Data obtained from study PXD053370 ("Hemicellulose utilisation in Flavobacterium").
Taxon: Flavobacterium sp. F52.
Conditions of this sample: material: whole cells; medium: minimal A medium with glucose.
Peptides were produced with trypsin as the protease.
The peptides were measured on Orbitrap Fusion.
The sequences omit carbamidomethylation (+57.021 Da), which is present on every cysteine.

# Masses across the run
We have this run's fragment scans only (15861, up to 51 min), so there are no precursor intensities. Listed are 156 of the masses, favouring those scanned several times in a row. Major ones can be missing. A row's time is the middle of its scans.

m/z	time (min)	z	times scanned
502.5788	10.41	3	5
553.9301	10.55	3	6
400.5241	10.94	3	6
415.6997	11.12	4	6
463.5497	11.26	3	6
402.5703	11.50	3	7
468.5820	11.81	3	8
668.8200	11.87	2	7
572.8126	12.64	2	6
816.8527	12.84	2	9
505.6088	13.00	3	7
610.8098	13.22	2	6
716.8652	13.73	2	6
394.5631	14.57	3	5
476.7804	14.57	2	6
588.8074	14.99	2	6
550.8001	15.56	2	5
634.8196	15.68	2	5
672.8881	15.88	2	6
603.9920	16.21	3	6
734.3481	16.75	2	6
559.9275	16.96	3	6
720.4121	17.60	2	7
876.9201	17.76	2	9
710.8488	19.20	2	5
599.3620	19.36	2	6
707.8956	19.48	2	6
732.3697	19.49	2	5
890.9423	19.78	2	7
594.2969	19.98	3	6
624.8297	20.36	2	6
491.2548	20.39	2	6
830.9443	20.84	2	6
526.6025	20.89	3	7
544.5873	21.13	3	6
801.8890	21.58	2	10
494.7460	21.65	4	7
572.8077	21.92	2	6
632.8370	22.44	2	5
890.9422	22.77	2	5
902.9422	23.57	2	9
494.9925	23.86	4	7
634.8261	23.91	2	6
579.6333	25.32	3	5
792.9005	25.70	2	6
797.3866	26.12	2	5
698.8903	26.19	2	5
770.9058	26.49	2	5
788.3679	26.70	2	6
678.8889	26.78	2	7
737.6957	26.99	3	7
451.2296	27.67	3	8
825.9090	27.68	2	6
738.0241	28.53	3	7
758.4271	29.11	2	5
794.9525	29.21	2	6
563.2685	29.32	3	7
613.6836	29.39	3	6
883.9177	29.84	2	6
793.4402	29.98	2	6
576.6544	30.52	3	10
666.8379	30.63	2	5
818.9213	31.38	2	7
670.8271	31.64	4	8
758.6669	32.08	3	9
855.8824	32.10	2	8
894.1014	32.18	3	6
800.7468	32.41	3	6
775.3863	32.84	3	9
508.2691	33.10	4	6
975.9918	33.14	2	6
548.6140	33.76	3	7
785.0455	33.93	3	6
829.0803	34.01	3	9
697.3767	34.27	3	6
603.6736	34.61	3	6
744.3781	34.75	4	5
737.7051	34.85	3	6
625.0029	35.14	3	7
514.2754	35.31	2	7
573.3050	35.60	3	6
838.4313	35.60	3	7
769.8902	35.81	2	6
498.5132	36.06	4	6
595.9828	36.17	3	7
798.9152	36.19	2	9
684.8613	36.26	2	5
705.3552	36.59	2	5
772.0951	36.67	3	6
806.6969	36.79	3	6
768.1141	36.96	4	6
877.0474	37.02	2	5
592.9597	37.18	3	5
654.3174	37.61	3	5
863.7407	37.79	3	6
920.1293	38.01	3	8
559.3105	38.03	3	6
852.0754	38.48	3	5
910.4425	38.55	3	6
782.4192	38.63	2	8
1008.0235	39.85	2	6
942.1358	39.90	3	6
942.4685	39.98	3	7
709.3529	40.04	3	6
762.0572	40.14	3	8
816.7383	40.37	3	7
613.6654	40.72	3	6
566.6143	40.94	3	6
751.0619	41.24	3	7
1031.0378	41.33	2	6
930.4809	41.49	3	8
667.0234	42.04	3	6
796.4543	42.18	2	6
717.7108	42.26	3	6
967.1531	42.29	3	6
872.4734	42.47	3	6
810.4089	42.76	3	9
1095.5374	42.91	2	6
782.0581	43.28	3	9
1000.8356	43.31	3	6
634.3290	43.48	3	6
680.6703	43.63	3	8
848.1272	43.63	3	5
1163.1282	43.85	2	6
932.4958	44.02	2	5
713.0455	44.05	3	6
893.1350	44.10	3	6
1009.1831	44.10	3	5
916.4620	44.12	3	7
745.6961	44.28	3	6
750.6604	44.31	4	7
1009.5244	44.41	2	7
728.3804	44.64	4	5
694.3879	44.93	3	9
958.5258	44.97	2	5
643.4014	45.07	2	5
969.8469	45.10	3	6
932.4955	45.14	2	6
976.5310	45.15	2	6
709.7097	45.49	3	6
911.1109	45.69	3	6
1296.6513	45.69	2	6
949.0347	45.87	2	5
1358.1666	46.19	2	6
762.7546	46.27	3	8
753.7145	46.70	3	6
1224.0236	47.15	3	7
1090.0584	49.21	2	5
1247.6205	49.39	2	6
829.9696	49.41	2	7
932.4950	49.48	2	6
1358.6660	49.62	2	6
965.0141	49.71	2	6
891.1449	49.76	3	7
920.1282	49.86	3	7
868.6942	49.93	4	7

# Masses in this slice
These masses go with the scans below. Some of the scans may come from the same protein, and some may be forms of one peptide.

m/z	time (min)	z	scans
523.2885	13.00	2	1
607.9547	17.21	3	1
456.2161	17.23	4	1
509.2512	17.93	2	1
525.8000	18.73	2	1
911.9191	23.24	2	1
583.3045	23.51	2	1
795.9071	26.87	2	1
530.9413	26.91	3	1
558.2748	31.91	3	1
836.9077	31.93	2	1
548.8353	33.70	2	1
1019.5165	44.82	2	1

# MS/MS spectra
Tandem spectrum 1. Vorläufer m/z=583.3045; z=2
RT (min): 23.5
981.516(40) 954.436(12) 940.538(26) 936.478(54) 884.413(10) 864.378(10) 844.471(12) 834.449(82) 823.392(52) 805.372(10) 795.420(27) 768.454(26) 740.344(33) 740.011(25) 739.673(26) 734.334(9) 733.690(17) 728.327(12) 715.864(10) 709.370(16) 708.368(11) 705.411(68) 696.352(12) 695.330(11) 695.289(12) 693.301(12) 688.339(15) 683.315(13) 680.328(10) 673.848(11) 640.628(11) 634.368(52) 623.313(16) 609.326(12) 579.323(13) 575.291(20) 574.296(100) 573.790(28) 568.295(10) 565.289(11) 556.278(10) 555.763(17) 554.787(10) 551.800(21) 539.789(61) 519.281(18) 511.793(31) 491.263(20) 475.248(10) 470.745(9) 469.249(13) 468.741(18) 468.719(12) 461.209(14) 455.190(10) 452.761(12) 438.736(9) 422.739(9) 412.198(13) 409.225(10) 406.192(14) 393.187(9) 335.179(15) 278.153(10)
First choice: SPFEASIMKR - secure
Protein: tRNA (guanine-N(1)-)-methyltransferase (trmD, A0ABY0LKR0, Flavobacterium anhuiense)
Fragment annotation: precursor-18^2 at 574.296; y7 at 834.449; y6 at 705.411; y9^2 at 539.789; y5 at 634.368; y8 at 981.516; y8^2 at 491.263; b4 at 461.209

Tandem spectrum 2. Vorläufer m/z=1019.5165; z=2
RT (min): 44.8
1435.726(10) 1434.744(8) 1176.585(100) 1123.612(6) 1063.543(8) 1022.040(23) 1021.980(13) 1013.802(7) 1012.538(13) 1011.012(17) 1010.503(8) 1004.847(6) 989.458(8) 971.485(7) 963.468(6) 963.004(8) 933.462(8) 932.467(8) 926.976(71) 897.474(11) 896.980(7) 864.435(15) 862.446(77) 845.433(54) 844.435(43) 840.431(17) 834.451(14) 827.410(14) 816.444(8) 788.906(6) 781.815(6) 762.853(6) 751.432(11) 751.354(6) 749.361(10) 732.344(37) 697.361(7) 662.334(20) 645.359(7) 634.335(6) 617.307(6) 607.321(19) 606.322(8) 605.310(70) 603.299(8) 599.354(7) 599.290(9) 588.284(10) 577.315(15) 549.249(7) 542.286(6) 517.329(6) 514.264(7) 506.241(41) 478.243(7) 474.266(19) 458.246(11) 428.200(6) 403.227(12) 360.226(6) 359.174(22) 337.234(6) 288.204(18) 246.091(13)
First choice: MNIFVGSLPFSIEEADLR - secure
Protein: RNA recognition motif protein (BB050_01320, A0A1G5BC01, Flavobacterium anhuiense)
Fragment annotation: y10 at 1176.585; b8 at 862.446; b5 at 605.310; y7 at 845.433; b8-18 at 844.435; b4 at 506.241; y6 at 732.344; b3 at 359.174; b6 at 662.334; y4 at 474.266; y2 at 288.204; y15^2 at 840.431; precursor-17^2 at 1011.012; a5 at 577.315; a8 at 834.451; b2 at 246.091; y3 at 403.227; y16^2 iso1 at 897.474; b7 at 749.361; b5-17 at 588.284; b13 at 1435.726; precursor-18^2 at 1010.503; y8 at 932.467; a4 at 478.243; y16^2 at 896.980; int IFV at 360.226; a6 at 634.335

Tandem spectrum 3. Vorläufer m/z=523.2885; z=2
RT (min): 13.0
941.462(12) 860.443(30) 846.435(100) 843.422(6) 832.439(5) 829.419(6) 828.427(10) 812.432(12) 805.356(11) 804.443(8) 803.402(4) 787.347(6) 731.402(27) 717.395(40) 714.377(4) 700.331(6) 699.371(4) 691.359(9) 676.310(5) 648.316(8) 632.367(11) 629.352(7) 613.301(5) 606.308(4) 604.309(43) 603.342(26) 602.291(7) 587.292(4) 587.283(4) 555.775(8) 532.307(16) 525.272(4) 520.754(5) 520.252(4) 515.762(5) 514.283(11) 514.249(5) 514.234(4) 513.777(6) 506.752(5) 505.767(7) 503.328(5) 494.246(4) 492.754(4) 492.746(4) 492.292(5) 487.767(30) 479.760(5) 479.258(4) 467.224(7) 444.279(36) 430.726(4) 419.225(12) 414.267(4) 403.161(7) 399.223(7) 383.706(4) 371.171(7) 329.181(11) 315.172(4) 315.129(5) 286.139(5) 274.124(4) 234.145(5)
First choice: AKEICPISK - secure
Protein: OsmC family protein (NU08_1801, A0A444VZG1, Flavobacterium anhuiense)
Fragment annotation: y7 at 846.435; y5 at 604.309; y6 at 717.395; y4 at 444.279; y8^2 at 487.767; b7 at 812.432; precursor-18^2 at 514.283; b3 at 329.181; y7-18 at 828.427; int EIC at 403.161; b5 at 602.291; int ICP at 371.171; y7-17 at 829.419; y2 at 234.145; y5-17 at 587.283; y8-17^2 at 479.258
Likely co-fragmented peptide: NAEQAISNAK (2+), giving b3 at 315.129; y4 at 419.225; y5 at 532.307; y6 at 603.342; y7 at 731.402; y8 at 860.443

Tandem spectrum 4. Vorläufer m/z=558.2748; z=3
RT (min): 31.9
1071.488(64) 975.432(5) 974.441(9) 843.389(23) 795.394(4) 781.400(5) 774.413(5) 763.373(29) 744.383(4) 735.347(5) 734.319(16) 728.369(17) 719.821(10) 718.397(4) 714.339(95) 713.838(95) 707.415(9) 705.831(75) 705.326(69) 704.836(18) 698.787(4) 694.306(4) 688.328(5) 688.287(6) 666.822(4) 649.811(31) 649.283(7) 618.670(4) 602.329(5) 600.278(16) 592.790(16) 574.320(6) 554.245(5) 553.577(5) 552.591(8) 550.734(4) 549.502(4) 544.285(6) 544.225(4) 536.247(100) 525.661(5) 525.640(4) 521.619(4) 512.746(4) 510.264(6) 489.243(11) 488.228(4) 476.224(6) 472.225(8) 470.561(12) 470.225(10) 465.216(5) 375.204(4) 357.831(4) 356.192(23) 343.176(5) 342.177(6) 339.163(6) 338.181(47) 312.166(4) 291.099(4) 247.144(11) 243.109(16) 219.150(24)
First choice: FVQNIPMDKFDYR - secure
Protein: DinB superfamily protein (BB050_03718, A0AAC9D381, Flavobacterium anhuiense)
Fragment annotation: y8^2 at 536.247; y11^2 iso1 at 714.339; y11^2 at 713.838; y11-17^2 iso1 at 705.831; y11-17^2 at 705.326; y8 at 1071.488; y2 at 338.181; y10^2 at 649.811; y12^2 at 763.373; a2 at 219.150; int QNI at 356.192; y6 at 843.389; y11-18^2 at 704.836; y5 at 728.369; int QN at 243.109; y9^2 at 592.790; y4 at 600.278; int PMDKFD at 734.319; b4 at 489.243; b2 at 247.144; y7 at 974.441; int VQN at 342.177; b5 at 602.329; b3 at 375.204

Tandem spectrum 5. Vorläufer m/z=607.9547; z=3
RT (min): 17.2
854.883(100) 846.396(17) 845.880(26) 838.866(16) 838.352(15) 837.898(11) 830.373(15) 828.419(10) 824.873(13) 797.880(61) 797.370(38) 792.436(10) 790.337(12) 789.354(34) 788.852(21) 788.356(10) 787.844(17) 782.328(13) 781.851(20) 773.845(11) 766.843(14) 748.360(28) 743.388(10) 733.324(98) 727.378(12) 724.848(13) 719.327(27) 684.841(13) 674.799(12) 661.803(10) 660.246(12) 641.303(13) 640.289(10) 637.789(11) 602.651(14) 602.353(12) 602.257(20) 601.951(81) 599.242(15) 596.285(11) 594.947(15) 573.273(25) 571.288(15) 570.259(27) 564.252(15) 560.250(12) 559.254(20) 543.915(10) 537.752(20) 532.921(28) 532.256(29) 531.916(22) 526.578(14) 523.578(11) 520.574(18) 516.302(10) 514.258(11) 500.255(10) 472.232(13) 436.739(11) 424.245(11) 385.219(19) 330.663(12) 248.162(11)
First choice: IDKWREDMAYEHTK - secure
Protein: tRNA (guanine-N(1)-)-methyltransferase (trmD, A0ABY0LKR0, Flavobacterium anhuiense)
Fragment annotation: y13^2 at 854.883; y11^2 at 733.324; precursor-18^3 at 601.951; y12^2 at 797.370; y12-17^2 iso1 at 789.354; y6 at 748.360; b11^2 at 719.327; y13^3 at 570.259; y13-18^2 at 845.880; b9^2 at 573.273; y12^3 at 531.916; y12-17^2 at 788.852; b8^2 at 537.752; y3 at 385.219; b12^2 at 787.844; b7^2 at 472.232; y4 at 514.258; y2 at 248.162; y12-18^2 at 788.356; b6 at 828.419; y10^2 at 640.289

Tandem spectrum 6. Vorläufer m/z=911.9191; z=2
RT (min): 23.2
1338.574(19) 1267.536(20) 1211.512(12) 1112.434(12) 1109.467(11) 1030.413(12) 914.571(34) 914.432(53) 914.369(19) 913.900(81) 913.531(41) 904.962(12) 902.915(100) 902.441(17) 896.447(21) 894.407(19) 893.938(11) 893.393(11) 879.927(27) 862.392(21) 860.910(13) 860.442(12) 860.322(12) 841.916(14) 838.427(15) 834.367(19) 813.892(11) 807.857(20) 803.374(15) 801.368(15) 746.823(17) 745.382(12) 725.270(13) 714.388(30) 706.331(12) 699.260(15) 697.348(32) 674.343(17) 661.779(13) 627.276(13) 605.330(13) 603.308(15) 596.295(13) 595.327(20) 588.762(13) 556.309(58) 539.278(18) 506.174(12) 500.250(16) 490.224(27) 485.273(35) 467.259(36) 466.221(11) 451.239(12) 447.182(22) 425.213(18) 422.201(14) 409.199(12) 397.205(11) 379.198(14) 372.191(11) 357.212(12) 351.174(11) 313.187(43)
First choice: QAITAAGTGCM[Oxidation]AALDAER - probable
Protein: Thioredoxin reductase (trxB, A0AAC9D0Q5, Flavobacterium anhuiense)
Fragment annotation: precursor-18^2 at 902.915; b6 at 556.309; b3 at 313.187; b5-18 at 467.259; b5 at 485.273; b8-17 at 697.348; y4 at 490.224; precursor-64^2 at 879.927; y12 at 1267.536; y13 at 1338.574; b6-17 at 539.278; y15-18^2 at 746.823; y6 at 674.343; y5 at 603.308; y16-18^2 at 803.374; b7-17 at 596.295; int AITA at 357.212; y7 at 745.382; b4-17 at 397.205; y10 at 1109.467

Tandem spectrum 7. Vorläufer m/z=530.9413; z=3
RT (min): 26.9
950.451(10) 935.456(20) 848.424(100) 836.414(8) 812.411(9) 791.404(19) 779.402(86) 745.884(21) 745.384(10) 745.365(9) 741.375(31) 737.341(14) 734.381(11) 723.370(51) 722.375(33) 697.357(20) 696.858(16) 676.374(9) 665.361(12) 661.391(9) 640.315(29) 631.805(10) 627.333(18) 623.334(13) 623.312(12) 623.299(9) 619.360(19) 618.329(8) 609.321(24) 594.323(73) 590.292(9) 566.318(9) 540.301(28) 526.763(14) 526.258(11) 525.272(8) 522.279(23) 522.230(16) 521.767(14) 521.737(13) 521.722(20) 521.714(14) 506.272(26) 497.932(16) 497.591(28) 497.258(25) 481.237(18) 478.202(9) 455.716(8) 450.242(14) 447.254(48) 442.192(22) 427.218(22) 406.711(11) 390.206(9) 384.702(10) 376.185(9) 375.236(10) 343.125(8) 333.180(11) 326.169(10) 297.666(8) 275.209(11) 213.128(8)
First choice: TPIDLSNAGGAFGDKK - secure
Protein: ABC transporter permease (SAMN02927916_0863, A0ABY0LAW3, Flavobacterium anhuiense)
Fragment annotation: y8 at 779.402; y5 at 594.323; b7-18 at 723.370; y4 at 447.254; y7 at 722.375; b7 at 741.375; y13^2 at 640.315; y15^3 iso1 at 497.591; b5 at 540.301; y15^3 at 497.258; b6-18 at 609.321; b4 at 427.218; y14^2 iso1 at 697.357; b6 at 627.333; y14^2 at 696.858; y6 at 665.361; y6^2 at 333.180; y11^2 at 526.258; y2 at 275.209; int PID at 326.169; y15^2 at 745.384; y13-17^2 at 631.805; y8^2 at 390.206; b8 at 812.411; y5^2 at 297.666

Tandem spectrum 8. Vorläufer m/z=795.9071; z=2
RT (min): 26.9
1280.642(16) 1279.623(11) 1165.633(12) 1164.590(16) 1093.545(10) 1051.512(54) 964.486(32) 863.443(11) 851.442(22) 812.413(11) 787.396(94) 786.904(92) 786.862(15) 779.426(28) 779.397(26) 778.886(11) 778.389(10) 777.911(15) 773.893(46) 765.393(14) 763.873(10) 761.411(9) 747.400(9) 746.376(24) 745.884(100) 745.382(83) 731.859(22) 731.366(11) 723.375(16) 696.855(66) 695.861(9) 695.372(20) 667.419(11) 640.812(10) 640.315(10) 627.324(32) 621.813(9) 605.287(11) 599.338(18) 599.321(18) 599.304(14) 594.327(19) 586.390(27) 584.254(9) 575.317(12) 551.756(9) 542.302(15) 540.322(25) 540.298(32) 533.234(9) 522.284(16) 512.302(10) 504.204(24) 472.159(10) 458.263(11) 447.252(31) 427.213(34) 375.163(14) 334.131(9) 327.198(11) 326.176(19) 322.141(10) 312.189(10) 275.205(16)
The same neutral mass as scan 7, at another charge and at about the same time. The peaks in common include scan 7's b8, y2, y4, y5, y8, y13^2, y14^2 and y15^2.
First choice: TPIDLSNAGGAFGDKK - secure
Protein: ABC transporter permease (SAMN02927916_0863, A0ABY0LAW3, Flavobacterium anhuiense)
Fragment annotation: y15^2 iso1 at 745.884; precursor-17^2 at 787.396; precursor-18^2 at 786.904; y15^2 at 745.382; y14^2 at 696.855; y11 at 1051.512; b4 at 427.213; y10 at 964.486; b5 at 540.298; b6 at 627.324; y4 at 447.252; y8 at 779.397; y5 at 594.327; a6 at 599.338; b7-18 at 723.375; y2 at 275.205; b5-18 at 522.284; y12 at 1164.590; y13 at 1279.623; b8 at 812.413; y13^2 at 640.315; y13^2 iso1 at 640.812; a5 at 512.302; b3 at 312.189

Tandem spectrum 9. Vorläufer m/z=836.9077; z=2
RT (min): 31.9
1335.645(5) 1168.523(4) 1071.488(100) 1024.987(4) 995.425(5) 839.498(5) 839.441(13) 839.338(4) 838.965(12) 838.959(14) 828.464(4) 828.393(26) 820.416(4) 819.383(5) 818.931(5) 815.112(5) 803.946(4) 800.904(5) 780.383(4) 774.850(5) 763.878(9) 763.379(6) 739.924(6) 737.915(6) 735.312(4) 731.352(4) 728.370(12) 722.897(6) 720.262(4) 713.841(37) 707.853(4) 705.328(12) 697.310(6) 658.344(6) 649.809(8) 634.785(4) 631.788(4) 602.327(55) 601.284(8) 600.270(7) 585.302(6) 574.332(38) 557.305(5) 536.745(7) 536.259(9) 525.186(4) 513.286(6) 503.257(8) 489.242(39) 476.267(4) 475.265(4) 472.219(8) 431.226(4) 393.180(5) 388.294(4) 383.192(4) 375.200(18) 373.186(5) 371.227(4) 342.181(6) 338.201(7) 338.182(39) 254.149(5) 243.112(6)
The same neutral mass as scan 4, at another charge and at about the same time. The peaks in common include scan 4's b5, y2, y4, y5, y8, y10^2, y11^2 and y12^2.
First choice: FVQNIPMDKFDYR - secure
Protein: DinB superfamily protein (BB050_03718, A0AAC9D381, Flavobacterium anhuiense)
Fragment annotation: y8 at 1071.488; b5 at 602.327; b4 at 489.242; y2 at 338.182; a5 at 574.332; y11^2 at 713.841; precursor-17^2 at 828.393; b3 at 375.200; y11-17^2 at 705.328; y5 at 728.370; y12^2 iso1 at 763.878; b4-17 at 472.219; y10^2 at 649.809; y4 at 600.270; b5-17 at 585.302; y12^2 at 763.379; int IPM at 342.181; b11 at 1335.645

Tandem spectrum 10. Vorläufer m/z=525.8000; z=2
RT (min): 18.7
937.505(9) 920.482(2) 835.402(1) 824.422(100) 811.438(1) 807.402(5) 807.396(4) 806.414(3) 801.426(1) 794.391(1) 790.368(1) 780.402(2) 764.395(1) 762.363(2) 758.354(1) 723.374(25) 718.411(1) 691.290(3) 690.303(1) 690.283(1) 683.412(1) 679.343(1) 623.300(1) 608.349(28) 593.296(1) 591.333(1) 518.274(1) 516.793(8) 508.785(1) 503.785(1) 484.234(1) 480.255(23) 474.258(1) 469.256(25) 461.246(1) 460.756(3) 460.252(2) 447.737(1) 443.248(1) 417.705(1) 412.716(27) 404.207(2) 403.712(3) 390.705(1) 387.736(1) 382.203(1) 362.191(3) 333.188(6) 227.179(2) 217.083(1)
First choice: IITDKFTGR - secure
Protein: RNA recognition motif protein (BB050_01320, A0A1G5BC01, Flavobacterium anhuiense)
Fragment annotation: y7 at 824.422; y5 at 608.349; y7^2 at 412.716; y8^2 at 469.256; y6 at 723.374; y4 at 480.255; y8 at 937.505; precursor-18^2 at 516.793; y3 at 333.188; y7-17 at 807.402; y7-18 at 806.414; y6^2 at 362.191; y7-18^2 at 403.712; y8-18^2 iso1 at 460.756; y8-18^2 at 460.252; y8-17 at 920.482; b6 at 718.411; b4 at 443.248

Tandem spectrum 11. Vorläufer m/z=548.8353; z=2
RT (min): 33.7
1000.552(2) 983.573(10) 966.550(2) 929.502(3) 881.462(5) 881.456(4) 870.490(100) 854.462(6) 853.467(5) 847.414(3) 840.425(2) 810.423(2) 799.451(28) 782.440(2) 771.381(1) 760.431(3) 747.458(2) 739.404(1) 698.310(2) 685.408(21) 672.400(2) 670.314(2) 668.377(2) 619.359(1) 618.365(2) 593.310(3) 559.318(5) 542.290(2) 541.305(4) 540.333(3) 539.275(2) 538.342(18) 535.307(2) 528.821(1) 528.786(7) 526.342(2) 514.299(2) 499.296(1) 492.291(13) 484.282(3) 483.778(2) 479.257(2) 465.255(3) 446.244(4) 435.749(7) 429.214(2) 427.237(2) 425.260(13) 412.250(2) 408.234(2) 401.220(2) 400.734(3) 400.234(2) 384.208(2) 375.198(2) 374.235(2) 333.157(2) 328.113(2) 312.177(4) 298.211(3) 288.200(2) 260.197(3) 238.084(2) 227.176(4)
First choice: IIANFLLHR - secure
Protein: Phospholipid/glycerol acyltransferase (NU08_2993, A0A444VWX5, Flavobacterium anhuiense)
Fragment annotation: y7 at 870.490; y6 at 799.451; y5 at 685.408; y4 at 538.342; y3 at 425.260; y8^2 at 492.291; y8 at 983.573; y7^2 at 435.749; b5 at 559.318; y7-17 at 853.467; b2 at 227.176; b5-18 at 541.305; y2 at 312.177; b3 at 298.211; y5-17 at 668.377; y3-17 at 408.234; y6^2 at 400.234; y7-17^2 at 427.237; b5-17 at 542.290; int NFL at 375.198; b6 at 672.400; y8-17^2 at 483.778; y8-17 at 966.550; b4 at 412.250

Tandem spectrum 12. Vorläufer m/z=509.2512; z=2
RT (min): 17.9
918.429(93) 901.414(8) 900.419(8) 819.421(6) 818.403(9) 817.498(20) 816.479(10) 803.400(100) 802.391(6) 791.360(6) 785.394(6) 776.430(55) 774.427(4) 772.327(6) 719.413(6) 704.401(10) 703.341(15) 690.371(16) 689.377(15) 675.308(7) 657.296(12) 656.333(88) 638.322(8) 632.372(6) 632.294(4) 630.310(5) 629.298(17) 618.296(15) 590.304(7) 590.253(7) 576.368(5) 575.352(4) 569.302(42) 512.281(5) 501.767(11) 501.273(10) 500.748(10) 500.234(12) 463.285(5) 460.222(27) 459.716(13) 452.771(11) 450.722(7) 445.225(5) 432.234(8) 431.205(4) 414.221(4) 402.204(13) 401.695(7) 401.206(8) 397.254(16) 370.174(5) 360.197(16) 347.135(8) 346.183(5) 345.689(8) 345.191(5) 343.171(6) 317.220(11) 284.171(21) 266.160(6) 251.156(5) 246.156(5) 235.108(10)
First choice: VDFSGDIHK - favoured or VDFSGDLHK - outside chance
Mass alone cannot separate the I and L versions.
Protein: Thioredoxin reductase (trxB, A0AAC9D0Q5, Flavobacterium anhuiense)
Fragment annotation, taking the likeliest candidate: y7 at 803.400; y8 at 918.429; y6 at 656.333; y5 at 569.302; y2 at 284.171; y3 at 397.254; y7^2 at 402.204; y8^2 at 459.716; int FS at 235.108; y6-18 at 638.322; y8-18 at 900.419; y2-18 at 266.160; y7-18 at 785.394; y4 at 512.281

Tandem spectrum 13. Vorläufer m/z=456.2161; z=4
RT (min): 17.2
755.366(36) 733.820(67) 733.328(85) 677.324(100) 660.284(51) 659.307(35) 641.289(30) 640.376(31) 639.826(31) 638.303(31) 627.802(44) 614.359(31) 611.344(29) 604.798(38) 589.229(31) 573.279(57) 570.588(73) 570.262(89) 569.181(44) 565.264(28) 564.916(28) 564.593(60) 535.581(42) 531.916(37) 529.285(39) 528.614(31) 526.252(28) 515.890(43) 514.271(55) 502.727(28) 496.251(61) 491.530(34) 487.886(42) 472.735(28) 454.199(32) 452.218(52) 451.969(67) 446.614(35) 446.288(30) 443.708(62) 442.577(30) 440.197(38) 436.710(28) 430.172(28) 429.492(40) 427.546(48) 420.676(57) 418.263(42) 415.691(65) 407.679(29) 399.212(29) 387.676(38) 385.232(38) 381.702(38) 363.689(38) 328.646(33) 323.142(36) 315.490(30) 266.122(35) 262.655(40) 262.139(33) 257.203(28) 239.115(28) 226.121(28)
Same neutral mass as scan 5, at another charge and at about the same time. Recurring here: that scan's b9^2, y4, y11^2, y12^3 and y13^3.
First choice: IDKWREDMAYEHTK - probable
Protein: tRNA (guanine-N(1)-)-methyltransferase (trmD, A0ABY0LKR0, Flavobacterium anhuiense)
Fragment annotation: y5 at 677.324; y13^3 at 570.262; y11^2 at 733.328; precursor-17^4 at 451.969; y4-18 at 496.251; b9^2 at 573.279; y4 at 514.271; precursor-17^4 iso1 at 452.218; y7^2 at 440.197; y12^3 at 531.916; y5-18 at 659.307; int YEH at 430.172

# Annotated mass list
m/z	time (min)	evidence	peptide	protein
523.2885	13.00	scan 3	AKEICPISK	OsmC family protein (A0A444VZG1)
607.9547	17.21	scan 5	IDKWREDMAYEHTK	trmD
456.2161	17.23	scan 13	IDKWREDMAYEHTK	trmD
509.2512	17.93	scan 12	VDFSGDIHK (I or L uncertain)	trxB
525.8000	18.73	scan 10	IITDKFTGR	RNA recognition motif protein (A0A1G5BC01)
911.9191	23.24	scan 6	QAITAAGTGCM[Oxidation]AALDAER	trxB
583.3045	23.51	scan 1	SPFEASIMKR	trmD
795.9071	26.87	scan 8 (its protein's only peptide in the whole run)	TPIDLSNAGGAFGDKK	ABC transporter permease (A0ABY0LAW3) (rests on one peptide)
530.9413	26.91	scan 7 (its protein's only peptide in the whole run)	TPIDLSNAGGAFGDKK	ABC transporter permease (A0ABY0LAW3) (rests on one peptide)
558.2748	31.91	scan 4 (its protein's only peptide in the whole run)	FVQNIPMDKFDYR	DinB superfamily protein (A0AAC9D381) (rests on one peptide)
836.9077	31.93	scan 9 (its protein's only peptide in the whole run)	FVQNIPMDKFDYR	DinB superfamily protein (A0AAC9D381) (rests on one peptide)
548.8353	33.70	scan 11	IIANFLLHR	Phospholipid/glycerol acyltransferase (A0A444VWX5)
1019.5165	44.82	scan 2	MNIFVGSLPFSIEEADLR	RNA recognition motif protein (A0A1G5BC01)

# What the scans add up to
- Scans 1, 5 and 13: 2 peptides of tRNA (guanine-N(1)-)-methyltransferase (trmD, A0ABY0LKR0, Flavobacterium anhuiense). These scans cover residues 15-24 and 203-216 of its 226 residues.
- Scans 2 and 10: 2 peptides of RNA recognition motif protein (BB050_01320, A0A1G5BC01, Flavobacterium anhuiense). These scans cover residues 1-18 and 32-40 of its 114 residues.
- Scans 6 and 12: 2 peptides of Thioredoxin reductase (trxB, A0AAC9D0Q5, Flavobacterium anhuiense). These scans cover residues 89-97 and 292-309 of its 315 residues.